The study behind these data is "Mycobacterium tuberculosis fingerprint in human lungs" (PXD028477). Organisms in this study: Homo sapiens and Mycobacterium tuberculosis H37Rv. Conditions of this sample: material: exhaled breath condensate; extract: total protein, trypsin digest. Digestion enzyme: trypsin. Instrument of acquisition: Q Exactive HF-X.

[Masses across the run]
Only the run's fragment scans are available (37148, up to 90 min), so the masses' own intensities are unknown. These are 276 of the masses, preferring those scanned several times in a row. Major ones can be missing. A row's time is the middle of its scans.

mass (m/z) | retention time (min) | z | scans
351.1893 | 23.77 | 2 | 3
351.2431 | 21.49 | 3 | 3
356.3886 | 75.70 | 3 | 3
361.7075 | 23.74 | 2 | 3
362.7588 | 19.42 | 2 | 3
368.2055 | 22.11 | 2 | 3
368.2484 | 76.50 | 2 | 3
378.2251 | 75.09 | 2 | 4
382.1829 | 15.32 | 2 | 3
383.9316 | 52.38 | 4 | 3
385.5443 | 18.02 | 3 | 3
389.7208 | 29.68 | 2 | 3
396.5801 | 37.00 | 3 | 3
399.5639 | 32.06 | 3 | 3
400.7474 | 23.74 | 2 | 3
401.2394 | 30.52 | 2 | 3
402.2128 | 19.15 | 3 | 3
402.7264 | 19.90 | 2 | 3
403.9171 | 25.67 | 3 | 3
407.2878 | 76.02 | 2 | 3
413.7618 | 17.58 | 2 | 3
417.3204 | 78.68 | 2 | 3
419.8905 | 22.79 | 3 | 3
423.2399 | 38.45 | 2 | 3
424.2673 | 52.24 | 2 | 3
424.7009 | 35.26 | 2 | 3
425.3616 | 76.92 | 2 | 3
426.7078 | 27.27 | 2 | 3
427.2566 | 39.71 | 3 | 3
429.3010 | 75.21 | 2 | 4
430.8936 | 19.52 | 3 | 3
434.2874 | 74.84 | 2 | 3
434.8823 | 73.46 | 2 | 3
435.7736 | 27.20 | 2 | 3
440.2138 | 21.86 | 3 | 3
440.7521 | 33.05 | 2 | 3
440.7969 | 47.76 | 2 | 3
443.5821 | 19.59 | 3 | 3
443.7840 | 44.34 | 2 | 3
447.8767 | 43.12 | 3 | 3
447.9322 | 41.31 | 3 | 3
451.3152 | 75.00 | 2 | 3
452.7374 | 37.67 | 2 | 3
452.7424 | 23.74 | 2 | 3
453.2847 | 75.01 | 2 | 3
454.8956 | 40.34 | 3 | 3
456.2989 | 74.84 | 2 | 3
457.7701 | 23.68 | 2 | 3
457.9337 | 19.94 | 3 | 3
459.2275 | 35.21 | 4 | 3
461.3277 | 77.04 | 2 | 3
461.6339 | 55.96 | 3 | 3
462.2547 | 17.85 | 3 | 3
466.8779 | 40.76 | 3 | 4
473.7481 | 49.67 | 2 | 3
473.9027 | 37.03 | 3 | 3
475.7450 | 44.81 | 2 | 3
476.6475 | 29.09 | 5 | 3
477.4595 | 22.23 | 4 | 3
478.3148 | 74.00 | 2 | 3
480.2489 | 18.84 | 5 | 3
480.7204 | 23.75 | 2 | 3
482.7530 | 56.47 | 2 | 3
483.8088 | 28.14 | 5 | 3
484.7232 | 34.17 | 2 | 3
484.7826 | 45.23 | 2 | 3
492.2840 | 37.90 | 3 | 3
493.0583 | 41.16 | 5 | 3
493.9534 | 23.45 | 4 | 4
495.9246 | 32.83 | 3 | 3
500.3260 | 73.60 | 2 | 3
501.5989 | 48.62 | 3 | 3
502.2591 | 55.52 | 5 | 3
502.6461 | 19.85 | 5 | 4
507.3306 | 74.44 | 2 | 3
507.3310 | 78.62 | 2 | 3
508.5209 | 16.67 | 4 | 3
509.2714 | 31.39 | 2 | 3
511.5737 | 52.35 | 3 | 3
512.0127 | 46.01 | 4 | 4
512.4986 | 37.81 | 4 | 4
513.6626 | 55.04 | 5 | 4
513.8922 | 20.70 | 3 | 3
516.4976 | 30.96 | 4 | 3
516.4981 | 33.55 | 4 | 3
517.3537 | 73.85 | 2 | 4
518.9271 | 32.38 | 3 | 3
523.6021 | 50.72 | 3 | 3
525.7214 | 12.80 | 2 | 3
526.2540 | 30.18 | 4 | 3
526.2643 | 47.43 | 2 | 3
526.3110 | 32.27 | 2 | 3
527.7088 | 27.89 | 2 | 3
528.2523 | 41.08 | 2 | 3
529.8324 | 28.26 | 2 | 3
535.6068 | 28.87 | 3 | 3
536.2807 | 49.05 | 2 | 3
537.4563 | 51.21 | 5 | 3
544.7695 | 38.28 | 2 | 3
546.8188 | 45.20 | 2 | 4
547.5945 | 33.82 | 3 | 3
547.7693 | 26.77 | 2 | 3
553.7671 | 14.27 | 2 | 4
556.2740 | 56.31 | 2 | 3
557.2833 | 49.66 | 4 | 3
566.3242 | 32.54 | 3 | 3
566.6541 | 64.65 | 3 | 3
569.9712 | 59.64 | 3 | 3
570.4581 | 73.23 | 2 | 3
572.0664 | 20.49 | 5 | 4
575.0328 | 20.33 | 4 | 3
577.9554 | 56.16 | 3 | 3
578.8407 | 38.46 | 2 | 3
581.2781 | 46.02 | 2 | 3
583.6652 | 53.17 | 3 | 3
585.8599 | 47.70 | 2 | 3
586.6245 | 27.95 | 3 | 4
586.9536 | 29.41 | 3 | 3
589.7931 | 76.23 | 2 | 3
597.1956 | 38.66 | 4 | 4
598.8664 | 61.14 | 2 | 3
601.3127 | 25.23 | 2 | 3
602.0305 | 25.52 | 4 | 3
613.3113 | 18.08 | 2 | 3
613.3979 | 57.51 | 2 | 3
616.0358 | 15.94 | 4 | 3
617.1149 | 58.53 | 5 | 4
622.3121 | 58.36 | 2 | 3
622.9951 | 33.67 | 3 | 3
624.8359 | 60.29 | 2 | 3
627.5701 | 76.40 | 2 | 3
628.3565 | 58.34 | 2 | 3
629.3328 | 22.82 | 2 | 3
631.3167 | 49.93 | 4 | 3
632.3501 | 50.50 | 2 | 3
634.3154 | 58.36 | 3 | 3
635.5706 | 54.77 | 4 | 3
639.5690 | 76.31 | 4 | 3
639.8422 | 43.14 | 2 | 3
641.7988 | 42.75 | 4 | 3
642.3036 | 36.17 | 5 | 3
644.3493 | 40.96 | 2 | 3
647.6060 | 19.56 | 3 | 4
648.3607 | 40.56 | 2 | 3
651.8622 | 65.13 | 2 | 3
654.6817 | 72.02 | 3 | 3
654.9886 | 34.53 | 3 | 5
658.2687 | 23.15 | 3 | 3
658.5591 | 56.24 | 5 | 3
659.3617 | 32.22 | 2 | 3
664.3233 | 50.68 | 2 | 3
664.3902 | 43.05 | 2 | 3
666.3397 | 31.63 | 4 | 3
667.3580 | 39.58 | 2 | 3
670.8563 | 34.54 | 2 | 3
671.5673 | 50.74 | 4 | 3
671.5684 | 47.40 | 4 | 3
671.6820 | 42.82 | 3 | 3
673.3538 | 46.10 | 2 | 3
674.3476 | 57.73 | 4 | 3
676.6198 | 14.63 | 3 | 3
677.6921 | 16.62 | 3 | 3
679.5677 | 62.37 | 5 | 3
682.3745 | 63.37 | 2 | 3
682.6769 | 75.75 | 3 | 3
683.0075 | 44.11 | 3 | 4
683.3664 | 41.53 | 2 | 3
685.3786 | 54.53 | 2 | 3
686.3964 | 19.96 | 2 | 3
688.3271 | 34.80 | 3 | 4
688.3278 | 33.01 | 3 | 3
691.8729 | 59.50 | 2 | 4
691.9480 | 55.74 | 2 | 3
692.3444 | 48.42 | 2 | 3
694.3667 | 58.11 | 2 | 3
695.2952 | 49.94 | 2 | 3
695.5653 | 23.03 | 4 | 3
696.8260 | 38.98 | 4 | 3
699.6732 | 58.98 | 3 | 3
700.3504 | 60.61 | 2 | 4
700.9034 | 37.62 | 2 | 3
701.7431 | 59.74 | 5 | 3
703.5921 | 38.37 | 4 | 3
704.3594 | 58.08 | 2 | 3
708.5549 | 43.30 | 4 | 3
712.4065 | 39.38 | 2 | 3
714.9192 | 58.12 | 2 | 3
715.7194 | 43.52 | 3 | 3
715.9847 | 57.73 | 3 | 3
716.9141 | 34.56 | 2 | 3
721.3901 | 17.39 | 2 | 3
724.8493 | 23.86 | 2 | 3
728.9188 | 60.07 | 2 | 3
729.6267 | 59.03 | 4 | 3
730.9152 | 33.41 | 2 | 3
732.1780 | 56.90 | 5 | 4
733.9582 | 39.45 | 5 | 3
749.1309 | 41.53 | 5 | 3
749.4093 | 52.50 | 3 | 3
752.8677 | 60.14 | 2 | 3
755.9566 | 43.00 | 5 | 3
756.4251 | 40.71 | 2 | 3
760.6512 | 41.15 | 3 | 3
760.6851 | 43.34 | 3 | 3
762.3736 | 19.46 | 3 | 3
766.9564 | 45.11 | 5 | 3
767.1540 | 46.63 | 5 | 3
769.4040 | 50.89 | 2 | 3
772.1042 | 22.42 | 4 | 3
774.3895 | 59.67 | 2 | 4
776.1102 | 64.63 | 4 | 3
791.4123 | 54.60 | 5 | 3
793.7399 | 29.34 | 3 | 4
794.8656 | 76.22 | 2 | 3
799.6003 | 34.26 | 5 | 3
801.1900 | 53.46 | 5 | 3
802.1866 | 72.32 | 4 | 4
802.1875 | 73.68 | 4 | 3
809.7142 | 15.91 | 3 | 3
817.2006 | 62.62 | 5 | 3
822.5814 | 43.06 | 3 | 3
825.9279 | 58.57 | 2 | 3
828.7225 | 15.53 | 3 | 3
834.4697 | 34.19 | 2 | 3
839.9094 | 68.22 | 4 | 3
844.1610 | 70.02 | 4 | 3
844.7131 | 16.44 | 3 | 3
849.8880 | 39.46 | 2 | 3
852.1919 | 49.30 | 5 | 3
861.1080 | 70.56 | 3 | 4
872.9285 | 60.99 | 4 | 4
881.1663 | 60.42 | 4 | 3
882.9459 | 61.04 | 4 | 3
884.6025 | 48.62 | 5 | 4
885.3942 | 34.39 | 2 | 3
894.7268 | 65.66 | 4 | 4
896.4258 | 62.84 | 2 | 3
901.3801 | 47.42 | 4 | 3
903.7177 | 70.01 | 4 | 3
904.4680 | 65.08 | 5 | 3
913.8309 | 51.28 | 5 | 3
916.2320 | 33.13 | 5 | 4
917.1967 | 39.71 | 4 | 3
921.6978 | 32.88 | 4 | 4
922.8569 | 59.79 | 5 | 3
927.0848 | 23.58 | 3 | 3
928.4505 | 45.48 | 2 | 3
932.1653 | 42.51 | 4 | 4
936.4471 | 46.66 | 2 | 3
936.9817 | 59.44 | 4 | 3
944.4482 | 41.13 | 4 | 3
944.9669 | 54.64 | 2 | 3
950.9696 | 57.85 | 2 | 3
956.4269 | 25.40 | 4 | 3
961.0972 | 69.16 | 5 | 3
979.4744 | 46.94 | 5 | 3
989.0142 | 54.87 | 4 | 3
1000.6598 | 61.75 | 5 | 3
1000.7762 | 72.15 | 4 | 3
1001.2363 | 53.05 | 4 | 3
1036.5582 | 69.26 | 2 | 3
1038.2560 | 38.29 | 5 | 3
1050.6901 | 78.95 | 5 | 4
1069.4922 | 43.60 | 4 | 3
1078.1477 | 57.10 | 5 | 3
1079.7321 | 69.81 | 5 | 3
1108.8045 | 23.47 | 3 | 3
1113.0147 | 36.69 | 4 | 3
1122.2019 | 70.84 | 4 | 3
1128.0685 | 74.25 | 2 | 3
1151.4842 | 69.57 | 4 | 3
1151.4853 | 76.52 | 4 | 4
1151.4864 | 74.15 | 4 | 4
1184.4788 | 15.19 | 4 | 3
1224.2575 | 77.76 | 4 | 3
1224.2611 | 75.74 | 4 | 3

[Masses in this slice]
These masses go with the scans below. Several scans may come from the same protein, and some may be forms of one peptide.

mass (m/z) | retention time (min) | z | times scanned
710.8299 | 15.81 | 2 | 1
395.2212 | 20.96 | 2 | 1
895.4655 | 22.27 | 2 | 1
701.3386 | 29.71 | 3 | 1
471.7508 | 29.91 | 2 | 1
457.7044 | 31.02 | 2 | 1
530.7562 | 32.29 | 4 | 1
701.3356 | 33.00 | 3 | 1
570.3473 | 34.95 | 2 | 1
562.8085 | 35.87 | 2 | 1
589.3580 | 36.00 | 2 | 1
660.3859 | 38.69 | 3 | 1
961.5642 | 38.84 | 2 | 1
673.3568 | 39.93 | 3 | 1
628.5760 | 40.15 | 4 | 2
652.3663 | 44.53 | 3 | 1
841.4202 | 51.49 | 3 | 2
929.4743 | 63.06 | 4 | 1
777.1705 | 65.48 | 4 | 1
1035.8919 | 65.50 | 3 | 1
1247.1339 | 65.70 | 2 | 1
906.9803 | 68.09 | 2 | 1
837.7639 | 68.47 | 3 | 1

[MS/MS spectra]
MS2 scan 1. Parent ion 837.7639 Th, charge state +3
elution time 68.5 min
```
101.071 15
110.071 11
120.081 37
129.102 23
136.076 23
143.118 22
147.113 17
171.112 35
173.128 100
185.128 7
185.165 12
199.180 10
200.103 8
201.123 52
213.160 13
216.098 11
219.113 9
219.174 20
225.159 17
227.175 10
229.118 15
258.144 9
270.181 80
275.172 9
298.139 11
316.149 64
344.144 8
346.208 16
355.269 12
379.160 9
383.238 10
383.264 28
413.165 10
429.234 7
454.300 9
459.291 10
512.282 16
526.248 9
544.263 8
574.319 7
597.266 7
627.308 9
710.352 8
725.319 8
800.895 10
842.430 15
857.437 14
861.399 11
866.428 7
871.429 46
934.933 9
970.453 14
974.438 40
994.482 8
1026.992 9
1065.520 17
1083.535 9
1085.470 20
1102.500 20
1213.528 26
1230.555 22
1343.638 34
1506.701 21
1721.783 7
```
Interpreted peaks: [(147.113, "y1"), (275.172, "y2"), (346.208, "y3"), (459.291, "y4"), (574.319, "y5"), (866.428, "y7"), (994.482, "y8"), (1065.520, "y9"), (201.123, "b2"), (316.149, "b3"), (429.234, "b4"), (544.263, "b5"), (1026.992, "b17 2+"), (1083.535, "b18 2+"), (129.102, "y1-H2O"), (258.144, "y2-NH3"), (298.139, "b3-H2O"), (526.248, "b5-H2O"), (173.128, "a2"), (344.144, "int(DLD)"), (101.071, "imm Q"), (136.076, "imm Y")]
Proposed peptide: SLDLDSIIAEVK[+162.0528]AQYEDIAQK
Confidence in the match: 45%
Competing matches: nothing close

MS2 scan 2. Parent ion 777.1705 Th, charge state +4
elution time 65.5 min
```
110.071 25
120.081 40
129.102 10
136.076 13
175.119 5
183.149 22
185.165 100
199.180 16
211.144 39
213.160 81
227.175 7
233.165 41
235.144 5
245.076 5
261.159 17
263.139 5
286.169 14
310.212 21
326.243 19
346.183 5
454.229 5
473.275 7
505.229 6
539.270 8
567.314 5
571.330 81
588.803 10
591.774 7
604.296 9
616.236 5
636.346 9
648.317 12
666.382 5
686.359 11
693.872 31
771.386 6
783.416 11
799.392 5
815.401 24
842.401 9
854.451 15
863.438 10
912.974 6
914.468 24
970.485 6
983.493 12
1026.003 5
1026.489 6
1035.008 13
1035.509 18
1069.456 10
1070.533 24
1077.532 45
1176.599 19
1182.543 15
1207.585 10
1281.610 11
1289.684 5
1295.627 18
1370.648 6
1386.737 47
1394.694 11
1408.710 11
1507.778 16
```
Interpreted peaks: [(175.119, "y1"), (346.183, "y3"), (571.330, "y5"), (286.169, "y5 2+"), (686.359, "y6"), (815.401, "y7"), (914.468, "y8"), (1077.532, "y9"), (539.270, "y9 2+"), (1176.599, "y10"), (588.803, "y10 2+"), (1289.684, "y11"), (1386.737, "y12"), (693.872, "y12 2+"), (213.160, "b2"), (326.243, "b3"), (1507.778, "b13"), (636.346, "y11-H2O 2+"), (912.974, "y16-NH3 2+"), (185.165, "a2"), (183.149, "int(PL-CO)"), (199.180, "int(LL-CO)"), (211.144, "int(PL)"), (227.175, "int(LL)"), (235.144, "int(VY-CO)"), (245.076, "int(DE)"), (263.139, "int(VY)"), (310.212, "int(LVP)"), (454.229, "int(PLNE)"), (473.275, "int(PLVY)"), (567.314, "int(PLNEL)"), (666.382, "int(PLNELV)"), (110.071, "imm H"), (120.081, "imm F"), (136.076, "imm Y")]
Proposed peptide: IVLLDESFHPLNELVPLVYVEDPKGNR
Confidence in the match: 99%
Competing matches: nothing close

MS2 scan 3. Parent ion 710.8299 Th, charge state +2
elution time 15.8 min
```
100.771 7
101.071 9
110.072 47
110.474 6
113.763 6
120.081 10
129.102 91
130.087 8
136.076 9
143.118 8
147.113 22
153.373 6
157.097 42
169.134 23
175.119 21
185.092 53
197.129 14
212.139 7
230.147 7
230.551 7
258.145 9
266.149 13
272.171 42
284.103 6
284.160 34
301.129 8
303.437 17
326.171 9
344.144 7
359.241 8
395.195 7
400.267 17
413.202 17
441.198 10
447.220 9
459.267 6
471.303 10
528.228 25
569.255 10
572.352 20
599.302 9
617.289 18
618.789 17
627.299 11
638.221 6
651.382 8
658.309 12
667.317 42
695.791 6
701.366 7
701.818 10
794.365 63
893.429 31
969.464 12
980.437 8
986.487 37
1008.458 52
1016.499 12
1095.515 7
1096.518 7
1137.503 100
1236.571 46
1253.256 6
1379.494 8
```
Interpreted peaks: [(175.119, "y1"), (272.171, "y2"), (400.267, "y3"), (471.303, "y4"), (572.352, "y5"), (794.365, "y6"), (893.429, "y7"), (447.220, "y7 2+"), (1008.458, "y8"), (1137.503, "y9"), (569.255, "y9 2+"), (1236.571, "y10"), (618.789, "y10 2+"), (667.317, "y11 2+"), (185.092, "b2"), (284.160, "b3"), (413.202, "b4"), (528.228, "b5"), (627.299, "b6"), (658.309, "y11-H2O 2+"), (266.149, "b3-H2O"), (395.195, "b4-H2O"), (157.097, "a2"), (599.302, "a6"), (169.134, "int(PV-CO)"), (197.129, "int(PV)"), (326.171, "int(PVE)"), (344.144, "int(VED)"), (441.198, "int(PVED)")]
Proposed peptide: SPVEDVC[+119.0041]TAKPR
Confidence in the match: 90%
Competing matches: nothing close

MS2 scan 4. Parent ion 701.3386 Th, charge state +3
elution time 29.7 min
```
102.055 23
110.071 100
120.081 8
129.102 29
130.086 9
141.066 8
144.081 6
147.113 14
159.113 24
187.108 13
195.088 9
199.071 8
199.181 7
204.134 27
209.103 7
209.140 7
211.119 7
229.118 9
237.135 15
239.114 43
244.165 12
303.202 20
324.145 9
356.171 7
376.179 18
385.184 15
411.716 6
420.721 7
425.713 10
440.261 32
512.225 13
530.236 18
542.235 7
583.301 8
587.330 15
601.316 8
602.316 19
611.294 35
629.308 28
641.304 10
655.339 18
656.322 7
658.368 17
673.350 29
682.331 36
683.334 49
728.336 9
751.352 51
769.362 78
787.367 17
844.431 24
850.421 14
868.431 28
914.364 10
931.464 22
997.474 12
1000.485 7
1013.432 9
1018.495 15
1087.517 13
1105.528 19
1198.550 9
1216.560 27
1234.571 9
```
Interpreted peaks: [(147.113, "y1"), (204.134, "y2"), (303.202, "y3"), (440.261, "y4"), (587.330, "y5"), (658.368, "y6"), (844.431, "y8"), (931.464, "y9"), (1018.495, "y10"), (1105.528, "y11"), (1234.571, "y12"), (239.114, "b2"), (530.236, "b5"), (629.308, "b6"), (769.362, "b8"), (385.184, "b8 2+"), (868.431, "b9"), (997.474, "b10"), (129.102, "y1-H2O"), (130.086, "y1-NH3"), (187.108, "y2-NH3"), (1000.485, "y10-H2O"), (1087.517, "y11-H2O"), (1216.560, "y12-H2O"), (512.225, "b5-H2O"), (611.294, "b6-H2O"), (682.331, "b7-H2O"), (751.352, "b8-H2O"), (376.179, "b8-H2O 2+"), (850.421, "b9-H2O"), (425.713, "b9-H2O 2+"), (211.119, "a2"), (141.066, "int(AS[-18.0106])"), (209.140, "int(HV-CO)"), (229.118, "int(VE)"), (237.135, "int(HV)"), (356.171, "int(AFH)"), (102.055, "imm E"), (110.071, "imm H"), (120.081, "imm F")]
Proposed peptide: HTFSGVAS[-18.0106]VESSSGEAFHVGK
Confidence in the match: 55%
Competing matches: HTFS[-18.0106]GVASVESSSGEAFHVGK - 20%

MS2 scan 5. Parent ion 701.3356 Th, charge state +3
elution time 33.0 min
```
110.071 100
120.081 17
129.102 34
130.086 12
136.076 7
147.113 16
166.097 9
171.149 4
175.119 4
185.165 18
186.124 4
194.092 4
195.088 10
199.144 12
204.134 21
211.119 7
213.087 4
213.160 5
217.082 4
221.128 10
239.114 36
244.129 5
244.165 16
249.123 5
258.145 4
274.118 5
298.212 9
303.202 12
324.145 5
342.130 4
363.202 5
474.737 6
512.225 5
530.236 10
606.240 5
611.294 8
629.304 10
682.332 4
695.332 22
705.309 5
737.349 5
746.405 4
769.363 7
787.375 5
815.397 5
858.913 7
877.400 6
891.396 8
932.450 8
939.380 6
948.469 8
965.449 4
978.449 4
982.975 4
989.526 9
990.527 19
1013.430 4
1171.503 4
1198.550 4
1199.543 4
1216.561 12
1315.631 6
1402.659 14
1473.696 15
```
Interpreted peaks: [(147.113, "y1"), (204.134, "y2"), (303.202, "y3"), (1216.561, "y12"), (1315.631, "y13"), (1402.659, "y14"), (1473.696, "y15"), (737.349, "y15 2+"), (815.397, "y17 2+"), (858.913, "y18 2+"), (932.450, "y19 2+"), (982.975, "y20 2+"), (239.114, "b2"), (530.236, "b5"), (629.304, "b6"), (787.375, "b8"), (978.449, "b20 2+"), (129.102, "y1-H2O"), (130.086, "y1-NH3"), (186.124, "y2-H2O"), (1198.550, "y12-H2O"), (1199.543, "y12-NH3"), (512.225, "b5-H2O"), (611.294, "b6-H2O"), (682.332, "b7-H2O"), (769.363, "b8-H2O"), (891.396, "b18-H2O 2+"), (211.119, "a2"), (695.332, "p-H2O 3+"), (221.128, "int(TF-CO)"), (244.129, "int(SGV)"), (249.123, "int(TF)"), (258.145, "int(VAS)"), (110.071, "imm H"), (120.081, "imm F")]
Proposed peptide: HTFSGVASVE[-18.0106]SSSGEAFHVGK
Confidence in the match: 20%
Competing matches: HTFSGVASVES[-18.0106]SSGEAFHVGK - 20%; HTFSGVASVESS[-18.0106]SGEAFHVGK - 20%; HTFSGVASVESSSGE[-18.0106]AFHVGK - 15%

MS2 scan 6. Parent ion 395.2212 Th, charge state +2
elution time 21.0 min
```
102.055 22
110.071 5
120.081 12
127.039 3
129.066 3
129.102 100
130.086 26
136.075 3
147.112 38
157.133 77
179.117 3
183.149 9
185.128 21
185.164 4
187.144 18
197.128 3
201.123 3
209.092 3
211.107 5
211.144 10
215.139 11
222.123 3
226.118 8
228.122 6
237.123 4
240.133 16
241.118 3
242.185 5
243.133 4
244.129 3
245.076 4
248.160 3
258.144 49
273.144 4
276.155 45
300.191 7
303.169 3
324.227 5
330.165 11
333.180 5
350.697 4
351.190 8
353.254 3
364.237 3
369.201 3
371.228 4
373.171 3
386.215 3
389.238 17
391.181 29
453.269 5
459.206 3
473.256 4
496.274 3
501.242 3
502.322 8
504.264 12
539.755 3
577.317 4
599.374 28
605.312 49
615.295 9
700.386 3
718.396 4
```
Interpreted peaks: [(147.112, "y1"), (276.155, "y2"), (391.181, "y3"), (504.264, "y4"), (605.312, "y5"), (718.396, "y6"), (185.128, "b2"), (129.102, "y1-H2O"), (130.086, "y1-NH3"), (258.144, "y2-H2O"), (373.171, "y3-H2O"), (700.386, "y6-H2O"), (350.697, "y6-H2O 2+"), (351.190, "y6-NH3 2+"), (496.274, "b5-H2O"), (157.133, "a2"), (386.215, "p-H2O 2+"), (187.144, "int(LT-CO)"), (197.128, "int(LT-H2O)"), (215.139, "int(LT)"), (245.076, "int(DE)"), (330.165, "int(TID)"), (459.206, "int(TIDE)"), (102.055, "imm E")]
Proposed peptide: ALTIDEK
Confidence in the match: 99%
Competing matches: nothing close

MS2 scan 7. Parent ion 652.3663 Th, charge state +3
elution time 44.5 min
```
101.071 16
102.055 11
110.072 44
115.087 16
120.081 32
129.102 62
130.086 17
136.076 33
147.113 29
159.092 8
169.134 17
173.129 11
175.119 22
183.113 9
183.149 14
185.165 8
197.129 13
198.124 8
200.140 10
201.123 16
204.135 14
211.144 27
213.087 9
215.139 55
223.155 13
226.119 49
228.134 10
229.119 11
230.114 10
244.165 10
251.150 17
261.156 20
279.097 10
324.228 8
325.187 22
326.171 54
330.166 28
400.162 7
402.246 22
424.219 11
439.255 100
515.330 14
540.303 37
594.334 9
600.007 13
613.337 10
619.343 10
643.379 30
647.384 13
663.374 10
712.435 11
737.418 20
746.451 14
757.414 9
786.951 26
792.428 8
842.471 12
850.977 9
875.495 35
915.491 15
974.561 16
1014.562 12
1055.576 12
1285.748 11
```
Interpreted peaks: no assignments
Proposed peptide: unknown

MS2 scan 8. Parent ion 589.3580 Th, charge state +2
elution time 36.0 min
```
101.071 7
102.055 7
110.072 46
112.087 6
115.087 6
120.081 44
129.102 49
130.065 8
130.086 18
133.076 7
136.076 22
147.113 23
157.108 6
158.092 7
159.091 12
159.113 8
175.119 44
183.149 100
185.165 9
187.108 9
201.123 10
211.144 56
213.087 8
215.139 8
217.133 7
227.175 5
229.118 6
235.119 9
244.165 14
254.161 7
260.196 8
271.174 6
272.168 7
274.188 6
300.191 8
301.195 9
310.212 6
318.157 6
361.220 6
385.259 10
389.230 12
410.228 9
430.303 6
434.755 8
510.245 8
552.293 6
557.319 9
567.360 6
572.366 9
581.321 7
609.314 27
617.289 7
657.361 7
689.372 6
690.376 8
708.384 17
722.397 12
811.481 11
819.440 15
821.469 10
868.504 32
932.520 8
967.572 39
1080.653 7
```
Interpreted peaks: [(147.113, "y1"), (260.196, "y2"), (430.303, "y4"), (567.360, "y5"), (811.481, "y7"), (868.504, "y8"), (434.755, "y8 2+"), (967.572, "y9"), (1080.653, "y10"), (211.144, "b2"), (310.212, "b3"), (410.228, "b8 2+"), (129.102, "y1-H2O"), (130.086, "y1-NH3"), (183.149, "a2"), (552.293, "int(PFHAV)"), (110.072, "imm H"), (120.081, "imm F")]
Proposed peptide: PIVGPFHAVLK
Confidence in the match: 99%
Competing matches: nothing close

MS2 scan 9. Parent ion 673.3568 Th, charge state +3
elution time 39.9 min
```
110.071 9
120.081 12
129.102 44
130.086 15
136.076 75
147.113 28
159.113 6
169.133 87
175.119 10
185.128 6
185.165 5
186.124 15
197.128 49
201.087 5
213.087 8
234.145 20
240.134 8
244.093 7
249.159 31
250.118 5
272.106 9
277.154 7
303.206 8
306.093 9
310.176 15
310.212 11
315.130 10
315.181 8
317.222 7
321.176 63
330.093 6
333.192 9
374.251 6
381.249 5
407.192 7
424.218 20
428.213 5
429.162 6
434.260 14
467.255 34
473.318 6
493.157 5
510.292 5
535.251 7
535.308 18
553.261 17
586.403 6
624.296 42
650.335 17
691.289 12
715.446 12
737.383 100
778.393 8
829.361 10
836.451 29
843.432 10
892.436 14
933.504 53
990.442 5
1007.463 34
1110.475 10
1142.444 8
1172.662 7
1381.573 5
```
Interpreted peaks: [(175.119, "y1"), (374.251, "y3"), (473.318, "y4"), (586.403, "y5"), (715.446, "y6"), (1172.662, "y10"), (843.432, "y15 2+"), (186.124, "b2"), (333.192, "b3"), (315.181, "b3-H2O"), (120.081, "imm F")]
Proposed peptide: GKFPDATETDLQELVAKR
Confidence in the match: 90%
Competing matches: nothing close

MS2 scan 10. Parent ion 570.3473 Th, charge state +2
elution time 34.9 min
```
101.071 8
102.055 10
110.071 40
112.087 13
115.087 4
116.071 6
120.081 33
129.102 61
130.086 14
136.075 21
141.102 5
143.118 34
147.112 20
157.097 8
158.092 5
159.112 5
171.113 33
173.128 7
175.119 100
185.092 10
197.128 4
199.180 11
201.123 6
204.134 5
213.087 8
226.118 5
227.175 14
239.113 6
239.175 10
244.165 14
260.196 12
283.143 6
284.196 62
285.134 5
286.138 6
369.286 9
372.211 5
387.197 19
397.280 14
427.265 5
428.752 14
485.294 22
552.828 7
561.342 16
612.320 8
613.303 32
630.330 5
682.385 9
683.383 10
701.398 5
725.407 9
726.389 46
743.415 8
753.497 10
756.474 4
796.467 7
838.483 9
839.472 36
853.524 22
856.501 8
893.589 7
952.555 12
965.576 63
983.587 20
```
Interpreted peaks: [(175.119, "y1"), (387.197, "y3"), (630.330, "y5"), (743.415, "y6"), (372.211, "y6 2+"), (856.501, "y7"), (428.752, "y7 2+"), (485.294, "y8 2+"), (171.113, "b2"), (284.196, "b3"), (397.280, "b4"), (753.497, "b7"), (965.576, "b9"), (158.092, "y1-NH3"), (612.320, "y5-H2O"), (613.303, "y5-NH3"), (725.407, "y6-H2O"), (726.389, "y6-NH3"), (838.483, "y7-H2O"), (839.472, "y7-NH3"), (952.555, "y8-NH3"), (143.118, "a2"), (369.286, "a4"), (561.342, "p-H2O 2+"), (173.128, "int(LS-CO)"), (185.092, "int(PD-CO)"), (199.180, "int(LL-CO)"), (201.123, "int(LS)"), (213.087, "int(PD)"), (227.175, "int(LL)"), (112.087, "imm R-NH3")]
Proposed peptide: GLLLLSRPDR
Confidence in the match: 99%
Competing matches: nothing close

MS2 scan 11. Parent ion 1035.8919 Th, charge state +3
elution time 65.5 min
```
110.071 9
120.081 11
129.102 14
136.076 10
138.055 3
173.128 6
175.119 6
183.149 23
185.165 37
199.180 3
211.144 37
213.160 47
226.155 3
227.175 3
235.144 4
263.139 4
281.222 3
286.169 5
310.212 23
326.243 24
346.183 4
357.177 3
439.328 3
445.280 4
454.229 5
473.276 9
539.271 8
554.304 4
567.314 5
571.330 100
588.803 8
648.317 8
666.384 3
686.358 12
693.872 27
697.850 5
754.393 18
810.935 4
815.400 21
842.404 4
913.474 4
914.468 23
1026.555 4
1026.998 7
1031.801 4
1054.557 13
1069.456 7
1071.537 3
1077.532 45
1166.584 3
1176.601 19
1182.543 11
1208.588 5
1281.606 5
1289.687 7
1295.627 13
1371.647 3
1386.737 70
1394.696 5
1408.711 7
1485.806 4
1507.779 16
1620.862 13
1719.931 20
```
Same neutral mass as scan 2, at another charge and at about the same time. The peaks in common include that scan's y8, y9, y9 2+, y10, y10 2+, y11, y12 and y12 2+.
Interpreted peaks: [(175.119, "y1"), (346.183, "y3"), (571.330, "y5"), (286.169, "y5 2+"), (686.358, "y6"), (815.400, "y7"), (914.468, "y8"), (1077.532, "y9"), (539.271, "y9 2+"), (1176.601, "y10"), (588.803, "y10 2+"), (1289.687, "y11"), (1386.737, "y12"), (693.872, "y12 2+"), (1485.806, "y13"), (1026.555, "y18 2+"), (213.160, "b2"), (326.243, "b3"), (439.328, "b4"), (1054.557, "b9"), (1507.779, "b13"), (754.393, "b13 2+"), (1620.862, "b14"), (810.935, "b14 2+"), (1719.931, "b15"), (554.304, "y5-NH3"), (185.165, "a2"), (183.149, "int(PL-CO)"), (199.180, "int(LL-CO)"), (211.144, "int(PL)"), (226.155, "int(PK)"), (227.175, "int(LL)"), (235.144, "int(VY-CO)"), (263.139, "int(VY)"), (310.212, "int(LVP)"), (357.177, "int(LNE)"), (454.229, "int(PLNE)"), (473.276, "int(PLVY)"), (567.314, "int(PLNEL)"), (666.384, "int(PLNELV)"), (110.071, "imm H"), (120.081, "imm F"), (136.076, "imm Y")]
Proposed peptide: IVLLDESFHPLNELVPLVYVEDPKGNR
Confidence in the match: 99%
Competing matches: nothing close

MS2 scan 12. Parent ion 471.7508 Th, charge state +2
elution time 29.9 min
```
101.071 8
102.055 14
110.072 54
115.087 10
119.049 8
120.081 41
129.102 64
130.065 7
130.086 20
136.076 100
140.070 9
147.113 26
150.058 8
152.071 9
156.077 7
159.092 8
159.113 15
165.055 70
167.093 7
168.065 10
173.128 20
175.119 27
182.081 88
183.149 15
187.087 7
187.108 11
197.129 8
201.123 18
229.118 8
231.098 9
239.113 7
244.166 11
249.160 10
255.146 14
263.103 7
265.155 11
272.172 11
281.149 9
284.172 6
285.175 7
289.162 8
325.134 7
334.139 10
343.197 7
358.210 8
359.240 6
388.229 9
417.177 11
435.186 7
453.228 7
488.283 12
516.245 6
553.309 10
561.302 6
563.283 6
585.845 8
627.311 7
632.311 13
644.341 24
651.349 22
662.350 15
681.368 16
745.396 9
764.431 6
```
Interpreted peaks: [(182.081, "y1"), (281.149, "y2"), (343.197, "b3"), (561.302, "b5"), (662.350, "b6"), (644.341, "b6-H2O"), (334.139, "int(DFA)"), (435.186, "int(DFAT)"), (120.081, "imm F"), (136.076, "imm Y")]
Proposed peptide: VKDFATVY
Confidence in the match: 98%
Competing matches: nothing close

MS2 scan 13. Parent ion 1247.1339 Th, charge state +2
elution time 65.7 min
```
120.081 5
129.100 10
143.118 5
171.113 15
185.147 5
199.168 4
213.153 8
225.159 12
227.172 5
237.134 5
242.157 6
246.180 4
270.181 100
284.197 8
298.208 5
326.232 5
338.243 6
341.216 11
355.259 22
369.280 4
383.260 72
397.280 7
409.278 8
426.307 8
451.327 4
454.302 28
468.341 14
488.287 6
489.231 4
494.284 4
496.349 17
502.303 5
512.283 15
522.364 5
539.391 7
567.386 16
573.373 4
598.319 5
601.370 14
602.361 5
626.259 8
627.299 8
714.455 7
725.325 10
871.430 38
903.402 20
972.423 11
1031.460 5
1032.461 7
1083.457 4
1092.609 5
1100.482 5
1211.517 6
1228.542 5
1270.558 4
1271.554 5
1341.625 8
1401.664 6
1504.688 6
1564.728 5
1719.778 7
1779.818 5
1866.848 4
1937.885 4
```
Interpreted peaks: [(246.180, "y2"), (512.283, "y4"), (871.430, "y7"), (1031.460, "y8"), (171.113, "b2"), (270.181, "b3"), (496.349, "b5"), (567.386, "b6"), (714.455, "b7"), (1092.609, "b10"), (1270.558, "y10-H2O"), (143.118, "a2"), (539.391, "a6"), (237.134, "int(HV)"), (397.280, "int(VLIA)"), (626.259, "int(PFDEH)"), (725.325, "int(PFDEHV)"), (120.081, "imm F"), (1032.461, "y8 M+1"), (1271.554, "y10-H2O M+1")]
Proposed peptide: GLVLIAFSQYLQQ[+0.9840]C[+57.0215]PFDEHVK
Confidence in the match: 65%
Competing matches: GLVLIAFSQYLQ[+0.9840]QC[+57.0215]PFDEHVK - 25%

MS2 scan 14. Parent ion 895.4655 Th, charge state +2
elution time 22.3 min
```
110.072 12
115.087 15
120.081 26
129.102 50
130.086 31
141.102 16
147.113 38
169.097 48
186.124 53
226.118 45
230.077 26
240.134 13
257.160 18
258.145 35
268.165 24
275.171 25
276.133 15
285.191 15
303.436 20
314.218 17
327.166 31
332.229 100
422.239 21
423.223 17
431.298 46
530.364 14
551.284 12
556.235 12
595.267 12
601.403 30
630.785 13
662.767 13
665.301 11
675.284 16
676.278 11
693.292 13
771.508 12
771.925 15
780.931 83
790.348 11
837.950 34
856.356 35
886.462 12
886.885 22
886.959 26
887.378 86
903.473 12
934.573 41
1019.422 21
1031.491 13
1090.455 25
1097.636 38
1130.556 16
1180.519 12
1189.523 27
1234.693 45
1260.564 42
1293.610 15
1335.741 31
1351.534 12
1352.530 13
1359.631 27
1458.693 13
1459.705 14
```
Interpreted peaks: [(147.113, "y1"), (332.229, "y2"), (431.298, "y3"), (530.364, "y4"), (601.403, "y5"), (771.508, "y7"), (934.573, "y8"), (1097.636, "y9"), (1234.693, "y10"), (1335.741, "y11"), (780.931, "y13 2+"), (837.950, "y14 2+"), (230.077, "b2"), (556.235, "b5"), (693.292, "b6"), (856.356, "b7"), (1019.422, "b8"), (1090.455, "b9"), (1189.523, "b10"), (595.267, "b10 2+"), (1260.564, "b11"), (630.785, "b11 2+"), (1359.631, "b12"), (1458.693, "b13"), (129.102, "y1-H2O"), (130.086, "y1-NH3"), (314.218, "y2-H2O"), (771.925, "y13-H2O 2+"), (675.284, "b6-H2O"), (665.301, "a6"), (886.462, "p-H2O 2+"), (886.959, "p-NH3 2+"), (226.118, "int(PQ)"), (285.191, "int(VK[+57.0215])"), (327.166, "int(PQT)"), (790.348, "int(PQTHYY)"), (110.072, "imm H"), (1459.705, "b13 M+1")]
Proposed peptide: DNPQTHYYAVAVVK[+57.0215]K
Confidence in the match: 90%
Competing matches: nothing close

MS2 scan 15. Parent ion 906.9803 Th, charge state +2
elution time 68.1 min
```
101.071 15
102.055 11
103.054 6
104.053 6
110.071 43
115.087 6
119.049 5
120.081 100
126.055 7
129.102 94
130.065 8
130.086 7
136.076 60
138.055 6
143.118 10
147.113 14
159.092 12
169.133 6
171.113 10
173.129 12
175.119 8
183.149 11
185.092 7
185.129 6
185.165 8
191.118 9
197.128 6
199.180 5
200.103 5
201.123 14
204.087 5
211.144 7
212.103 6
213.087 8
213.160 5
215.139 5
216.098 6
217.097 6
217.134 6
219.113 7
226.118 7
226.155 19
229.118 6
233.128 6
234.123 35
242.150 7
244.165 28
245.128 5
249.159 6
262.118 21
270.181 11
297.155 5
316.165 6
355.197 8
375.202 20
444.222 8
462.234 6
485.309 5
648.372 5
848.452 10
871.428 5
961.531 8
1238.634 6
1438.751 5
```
Interpreted peaks: [(147.113, "y1"), (244.165, "y2"), (485.309, "y4"), (648.372, "y5"), (848.452, "y7"), (961.531, "y8"), (1238.634, "y10"), (1438.751, "y12"), (262.118, "b2"), (375.202, "b3"), (462.234, "b4"), (129.102, "y1-H2O"), (130.086, "y1-NH3"), (226.155, "y2-H2O"), (355.197, "y3-NH3"), (444.222, "b4-H2O"), (234.123, "a2"), (173.129, "int(LS-CO)"), (185.129, "int(LA)"), (201.123, "int(LS)"), (226.118, "int(QP)"), (242.150, "int(LQ)"), (101.071, "imm Q"), (102.055, "imm E"), (120.081, "imm F"), (136.076, "imm Y")]
Proposed peptide: NFLSLNYLAEYLQPK
Confidence in the match: 99%
Competing matches: nothing close

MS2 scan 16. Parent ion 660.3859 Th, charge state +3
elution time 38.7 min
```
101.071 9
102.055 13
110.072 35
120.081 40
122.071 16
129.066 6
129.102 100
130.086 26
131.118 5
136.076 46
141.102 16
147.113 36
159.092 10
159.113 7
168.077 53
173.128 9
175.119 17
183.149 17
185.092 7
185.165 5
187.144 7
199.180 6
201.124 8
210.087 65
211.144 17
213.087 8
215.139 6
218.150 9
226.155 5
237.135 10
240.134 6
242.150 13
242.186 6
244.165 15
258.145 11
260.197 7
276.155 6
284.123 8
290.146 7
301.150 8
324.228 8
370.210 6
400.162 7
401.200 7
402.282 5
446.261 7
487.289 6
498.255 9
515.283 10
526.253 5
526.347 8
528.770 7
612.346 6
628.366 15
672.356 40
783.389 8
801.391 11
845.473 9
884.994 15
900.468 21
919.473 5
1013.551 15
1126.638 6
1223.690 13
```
Interpreted peaks: [(147.113, "y1"), (276.155, "y2"), (446.261, "y4"), (672.356, "y6"), (801.391, "y7"), (401.200, "y7 2+"), (900.468, "y8"), (1013.551, "y9"), (1126.638, "y10"), (1223.690, "y11"), (612.346, "y11 2+"), (301.150, "b2"), (515.283, "b4"), (258.145, "b4 2+"), (628.366, "b5"), (129.102, "y1-H2O"), (130.086, "y1-NH3"), (783.389, "y7-H2O"), (284.123, "b2-NH3"), (498.255, "b4-NH3"), (487.289, "a4"), (324.228, "int(PLL)"), (526.253, "int(PEGLE)"), (102.055, "imm E")]
Proposed peptide: K[+57.0215]DTIIKPLLVEPEGLEK
Confidence in the match: 45%
Competing matches: KD[+57.0215]TIIKPLLVEPEGLEK - 30%

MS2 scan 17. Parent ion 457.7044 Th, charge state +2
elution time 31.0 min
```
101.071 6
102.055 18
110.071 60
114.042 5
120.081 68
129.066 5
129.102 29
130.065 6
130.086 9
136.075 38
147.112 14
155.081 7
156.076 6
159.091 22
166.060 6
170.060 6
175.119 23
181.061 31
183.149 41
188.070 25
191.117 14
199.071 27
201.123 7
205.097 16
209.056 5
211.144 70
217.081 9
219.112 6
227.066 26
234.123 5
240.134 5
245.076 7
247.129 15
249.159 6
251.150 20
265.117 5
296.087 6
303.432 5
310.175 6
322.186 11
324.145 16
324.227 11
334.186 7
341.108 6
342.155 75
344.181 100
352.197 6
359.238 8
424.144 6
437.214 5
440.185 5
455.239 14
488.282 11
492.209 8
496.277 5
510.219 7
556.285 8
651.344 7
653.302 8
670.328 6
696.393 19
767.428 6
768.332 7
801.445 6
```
Interpreted peaks: [(205.097, "y1"), (342.155, "y2"), (455.239, "y3"), (556.285, "y4"), (670.328, "y5"), (245.076, "b2"), (324.145, "y2-H2O"), (653.302, "y5-NH3"), (768.332, "y6-NH3"), (227.066, "b2-H2O"), (341.108, "b3-H2O"), (102.055, "a1"), (217.081, "a2"), (334.186, "int(TIH-H2O)"), (352.197, "int(TIH)"), (110.071, "imm H"), (159.091, "imm W")]
Proposed peptide: EDNTIHW
Confidence in the match: 99%
Competing matches: nothing close

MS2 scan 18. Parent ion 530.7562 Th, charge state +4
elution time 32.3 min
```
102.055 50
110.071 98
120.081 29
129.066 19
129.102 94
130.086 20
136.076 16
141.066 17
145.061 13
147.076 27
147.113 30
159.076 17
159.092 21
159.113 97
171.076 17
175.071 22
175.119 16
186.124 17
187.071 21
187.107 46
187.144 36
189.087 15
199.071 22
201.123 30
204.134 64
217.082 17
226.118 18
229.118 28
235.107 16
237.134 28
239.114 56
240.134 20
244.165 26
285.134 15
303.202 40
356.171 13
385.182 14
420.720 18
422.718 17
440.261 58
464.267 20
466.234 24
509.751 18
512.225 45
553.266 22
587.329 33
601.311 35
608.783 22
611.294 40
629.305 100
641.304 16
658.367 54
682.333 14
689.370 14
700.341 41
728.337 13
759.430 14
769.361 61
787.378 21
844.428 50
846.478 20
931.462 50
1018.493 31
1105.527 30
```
Interpreted peaks: [(147.113, "y1"), (204.134, "y2"), (303.202, "y3"), (440.261, "y4"), (587.329, "y5"), (658.367, "y6"), (844.428, "y8"), (422.718, "y8 2+"), (931.462, "y9"), (466.234, "y9 2+"), (1018.493, "y10"), (509.751, "y10 2+"), (1105.527, "y11"), (553.266, "y11 2+"), (239.114, "b2"), (629.305, "b6"), (700.341, "b7"), (787.378, "b8"), (129.102, "y1-H2O"), (130.086, "y1-NH3"), (186.124, "y2-H2O"), (187.107, "y2-NH3"), (608.783, "y12-H2O 2+"), (512.225, "b5-H2O"), (611.294, "b6-H2O"), (682.333, "b7-H2O"), (769.361, "b8-H2O"), (385.182, "b8-H2O 2+"), (601.311, "a6"), (141.066, "int(AS-H2O)"), (145.061, "int(SG)"), (147.076, "int(SS-CO)"), (159.076, "int(AS)"), (175.071, "int(SS)"), (187.071, "int(GE)"), (189.087, "int(ES-CO)"), (199.071, "int(ES-H2O)"), (201.123, "int(VE-CO)"), (217.082, "int(ES)"), (229.118, "int(VE)"), (235.107, "int(FS)"), (237.134, "int(HV)"), (285.134, "int(FH)"), (356.171, "int(AFH)"), (102.055, "imm E"), (110.071, "imm H"), (120.081, "imm F")]
Proposed peptide: HTFSGVASVESSSGEAFHVGK
Confidence in the match: 99%
Competing matches: nothing close

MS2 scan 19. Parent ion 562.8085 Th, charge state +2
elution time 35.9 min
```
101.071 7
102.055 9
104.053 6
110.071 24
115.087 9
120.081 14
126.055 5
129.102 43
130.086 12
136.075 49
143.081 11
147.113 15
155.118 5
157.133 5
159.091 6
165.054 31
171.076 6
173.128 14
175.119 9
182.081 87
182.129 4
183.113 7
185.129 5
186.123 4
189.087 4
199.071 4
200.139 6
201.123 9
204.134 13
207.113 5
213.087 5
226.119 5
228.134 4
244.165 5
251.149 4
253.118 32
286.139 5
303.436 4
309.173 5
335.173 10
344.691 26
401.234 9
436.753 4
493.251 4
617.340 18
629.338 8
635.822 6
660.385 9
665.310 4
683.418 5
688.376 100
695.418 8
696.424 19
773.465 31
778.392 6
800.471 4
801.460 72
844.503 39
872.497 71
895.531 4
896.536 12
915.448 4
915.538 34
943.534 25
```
Interpreted peaks: [(182.081, "y1"), (253.118, "y2"), (617.340, "b5"), (309.173, "b5 2+"), (688.376, "b6"), (344.691, "b6 2+"), (801.460, "b7"), (401.234, "b7 2+"), (872.497, "b8"), (436.753, "b8 2+"), (943.534, "b9"), (660.385, "a6"), (773.465, "a7"), (844.503, "a8"), (915.538, "a9"), (115.087, "int(AA-CO)"), (143.081, "int(AA)"), (157.133, "int(AI-CO)"), (173.128, "int(TV-CO)"), (183.113, "int(TV-H2O)"), (185.129, "int(AI)"), (201.123, "int(TV)"), (136.075, "imm Y")]
Proposed peptide: RPYTVAIAAY
Confidence in the match: 98%
Competing matches: nothing close

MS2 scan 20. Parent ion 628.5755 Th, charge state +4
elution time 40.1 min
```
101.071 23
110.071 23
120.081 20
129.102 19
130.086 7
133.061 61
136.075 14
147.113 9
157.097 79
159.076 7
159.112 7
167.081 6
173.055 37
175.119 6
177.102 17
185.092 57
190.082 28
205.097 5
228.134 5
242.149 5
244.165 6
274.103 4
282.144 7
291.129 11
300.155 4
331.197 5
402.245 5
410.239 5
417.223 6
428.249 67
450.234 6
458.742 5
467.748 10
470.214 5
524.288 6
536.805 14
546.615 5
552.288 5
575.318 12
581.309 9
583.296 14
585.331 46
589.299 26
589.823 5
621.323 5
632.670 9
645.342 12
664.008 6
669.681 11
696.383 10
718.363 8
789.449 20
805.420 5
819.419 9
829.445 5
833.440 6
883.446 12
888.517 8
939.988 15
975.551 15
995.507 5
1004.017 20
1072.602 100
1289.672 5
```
Interpreted peaks: [(133.061, "y1"), (190.082, "y2"), (291.129, "y3"), (205.097, "b2"), (470.214, "b4"), (583.296, "b5"), (696.383, "b6"), (833.440, "b7"), (417.223, "b7 2+"), (467.748, "b8 2+"), (524.288, "b9 2+"), (581.309, "b10 2+"), (1289.672, "b11"), (645.342, "b11 2+"), (819.419, "b14 2+"), (546.615, "b14 3+"), (883.446, "b15 2+"), (589.299, "b15 3+"), (939.988, "b16 2+"), (1004.017, "b17 2+"), (669.681, "b17 3+"), (173.055, "y2-NH3"), (274.103, "y3-NH3"), (458.742, "b8-H2O 2+"), (995.507, "b17-NH3 2+"), (177.102, "a2"), (718.363, "int(PNHQLQ)"), (101.071, "imm Q"), (110.071, "imm H"), (120.081, "imm F")]
Proposed peptide: GFQHLLHTLNQPNHQLQLTTGN
Confidence in the match: 99%
Competing matches: nothing close

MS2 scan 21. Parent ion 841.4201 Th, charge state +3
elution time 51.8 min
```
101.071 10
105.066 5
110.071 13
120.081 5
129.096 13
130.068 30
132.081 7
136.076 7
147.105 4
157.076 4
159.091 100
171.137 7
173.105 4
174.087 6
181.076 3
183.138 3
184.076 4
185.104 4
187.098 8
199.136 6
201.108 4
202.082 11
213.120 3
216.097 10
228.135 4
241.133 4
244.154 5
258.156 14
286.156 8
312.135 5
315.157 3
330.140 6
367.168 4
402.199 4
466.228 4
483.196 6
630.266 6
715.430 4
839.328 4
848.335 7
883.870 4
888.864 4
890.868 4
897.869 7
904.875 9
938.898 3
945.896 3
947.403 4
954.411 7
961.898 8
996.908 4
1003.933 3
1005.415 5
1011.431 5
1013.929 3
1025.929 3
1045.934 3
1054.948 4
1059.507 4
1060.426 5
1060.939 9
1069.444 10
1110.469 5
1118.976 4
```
Interpreted peaks: no assignments
Proposed peptide: unknown

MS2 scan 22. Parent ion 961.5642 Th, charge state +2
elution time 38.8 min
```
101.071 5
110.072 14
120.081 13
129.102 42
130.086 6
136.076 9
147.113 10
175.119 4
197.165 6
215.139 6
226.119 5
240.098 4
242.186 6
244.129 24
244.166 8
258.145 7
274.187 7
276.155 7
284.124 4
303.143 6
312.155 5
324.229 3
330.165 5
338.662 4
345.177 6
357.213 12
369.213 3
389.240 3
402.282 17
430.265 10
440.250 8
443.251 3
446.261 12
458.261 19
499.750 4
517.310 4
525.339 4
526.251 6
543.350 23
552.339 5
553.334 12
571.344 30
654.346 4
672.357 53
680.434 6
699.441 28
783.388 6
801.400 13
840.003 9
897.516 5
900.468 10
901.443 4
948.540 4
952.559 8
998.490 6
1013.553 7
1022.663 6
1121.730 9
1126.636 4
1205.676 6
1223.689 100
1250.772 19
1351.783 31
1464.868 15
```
Interpreted peaks: [(147.113, "y1"), (276.155, "y2"), (389.240, "y3"), (446.261, "y4"), (672.357, "y6"), (801.400, "y7"), (900.468, "y8"), (1013.553, "y9"), (1126.636, "y10"), (1223.689, "y11"), (1351.783, "y12"), (1464.868, "y13"), (840.003, "y15 2+"), (897.516, "y16 2+"), (244.129, "b2"), (345.177, "b3"), (458.261, "b4"), (571.344, "b5"), (699.441, "b6"), (1022.663, "b9"), (1121.730, "b10"), (1250.772, "b11"), (129.102, "y1-H2O"), (130.086, "y1-NH3"), (258.145, "y2-H2O"), (654.346, "y6-H2O"), (783.388, "y7-H2O"), (1205.676, "y11-H2O"), (226.119, "b2-H2O"), (440.250, "b4-H2O"), (553.334, "b5-H2O"), (430.265, "a4"), (543.350, "a5"), (952.559, "p-H2O 2+"), (215.139, "int(TI)"), (242.186, "int(IK)"), (284.124, "int(PEG)"), (312.155, "int(DTI-H2O)"), (324.229, "int(PLL)"), (330.165, "int(DTI)"), (443.251, "int(DTII)"), (526.251, "int(PEGLE)"), (552.339, "int(PLLVE)")]
Proposed peptide: KDTIIKPLLVEPEGLEK
Confidence in the match: 99%
Competing matches: nothing close

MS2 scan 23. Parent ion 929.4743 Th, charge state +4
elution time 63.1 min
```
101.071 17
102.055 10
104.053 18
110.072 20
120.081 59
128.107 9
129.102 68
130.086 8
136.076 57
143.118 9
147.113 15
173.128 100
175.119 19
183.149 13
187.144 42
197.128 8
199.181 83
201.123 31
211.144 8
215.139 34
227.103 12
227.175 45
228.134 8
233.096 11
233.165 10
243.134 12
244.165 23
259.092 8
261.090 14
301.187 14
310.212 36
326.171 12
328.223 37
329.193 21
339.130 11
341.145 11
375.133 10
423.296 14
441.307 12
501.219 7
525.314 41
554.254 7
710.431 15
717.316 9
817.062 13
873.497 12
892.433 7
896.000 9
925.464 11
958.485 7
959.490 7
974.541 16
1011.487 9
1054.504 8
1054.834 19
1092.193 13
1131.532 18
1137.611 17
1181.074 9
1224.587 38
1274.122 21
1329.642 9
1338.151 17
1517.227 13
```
Interpreted peaks: [(175.119, "y1"), (1131.532, "y20 2+"), (1181.074, "y21 2+"), (1224.587, "y22 2+"), (1274.122, "y23 2+"), (1338.151, "y24 2+"), (892.433, "y24 3+"), (925.464, "y25 3+"), (1011.487, "y27 3+"), (1054.504, "y28 3+"), (1092.193, "y29 3+"), (227.175, "b2"), (328.223, "b3"), (441.307, "b4"), (1329.642, "y24-NH3 2+"), (310.212, "b3-H2O"), (423.296, "b4-H2O"), (199.181, "a2"), (501.219, "int(LEEE)"), (101.071, "imm Q"), (102.055, "imm E"), (104.053, "imm M"), (136.076, "imm Y"), (1054.834, "y28 3+ M+1")]
Proposed peptide: IITILEEEVQVSVCGLYTYGKPVPGRVTM[+15.9949]NMCR
Confidence in the match: 35%
Competing matches: IITILEEEVQVSVCGLYTYGKPVP[+15.9949]GRVTMNMCR - 30%; IITILEEEVQVSVCGLYTYGKPVPGRVTMNM[+15.9949]CR - 20%

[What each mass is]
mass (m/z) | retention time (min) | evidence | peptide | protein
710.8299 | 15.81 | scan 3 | SPVEDVC[+119.0041]TAKPR | -
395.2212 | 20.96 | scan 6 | ALTIDEK | -
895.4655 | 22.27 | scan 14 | DNPQTHYYAVAVVK[+57.0215]K | -
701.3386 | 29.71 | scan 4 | HTFSGVAS[-18.0106]VESSSGEAFHVGK (uncertain) | -
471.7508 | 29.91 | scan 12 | VKDFATVY | -
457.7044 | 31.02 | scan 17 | EDNTIHW | -
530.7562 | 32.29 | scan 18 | HTFSGVASVESSSGEAFHVGK | -
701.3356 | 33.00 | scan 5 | HTFSGVASVE[-18.0106]SSSGEAFHVGK (only a guess) | -
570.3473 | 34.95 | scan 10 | GLLLLSRPDR | -
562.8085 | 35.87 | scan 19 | RPYTVAIAAY | -
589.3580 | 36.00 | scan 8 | PIVGPFHAVLK | FBLN1
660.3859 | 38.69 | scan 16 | K[+57.0215]DTIIKPLLVEPEGLEK (only a guess) | -
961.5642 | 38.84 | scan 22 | KDTIIKPLLVEPEGLEK | -
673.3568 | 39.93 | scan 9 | GKFPDATETDLQELVAKR | -
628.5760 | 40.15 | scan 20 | GFQHLLHTLNQPNHQLQLTTGN | -
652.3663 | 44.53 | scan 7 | not assigned | -
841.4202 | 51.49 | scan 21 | not assigned | -
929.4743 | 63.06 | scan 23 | IITILEEEVQVSVCGLYTYGKPVPGRVTM[+15.9949]NMCR (site uncertain) | -
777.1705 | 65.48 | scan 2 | IVLLDESFHPLNELVPLVYVEDPKGNR | -
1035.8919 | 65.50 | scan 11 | IVLLDESFHPLNELVPLVYVEDPKGNR | -
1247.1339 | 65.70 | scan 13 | GLVLIAFSQYLQQ[+0.9840]C[+57.0215]PFDEHVK (site uncertain) | -
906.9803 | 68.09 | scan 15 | NFLSLNYLAEYLQPK | -
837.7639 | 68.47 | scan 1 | SLDLDSIIAEVK[+162.0528]AQYEDIAQK (only a guess) | KRT1 (or a close relative), if the peptide is right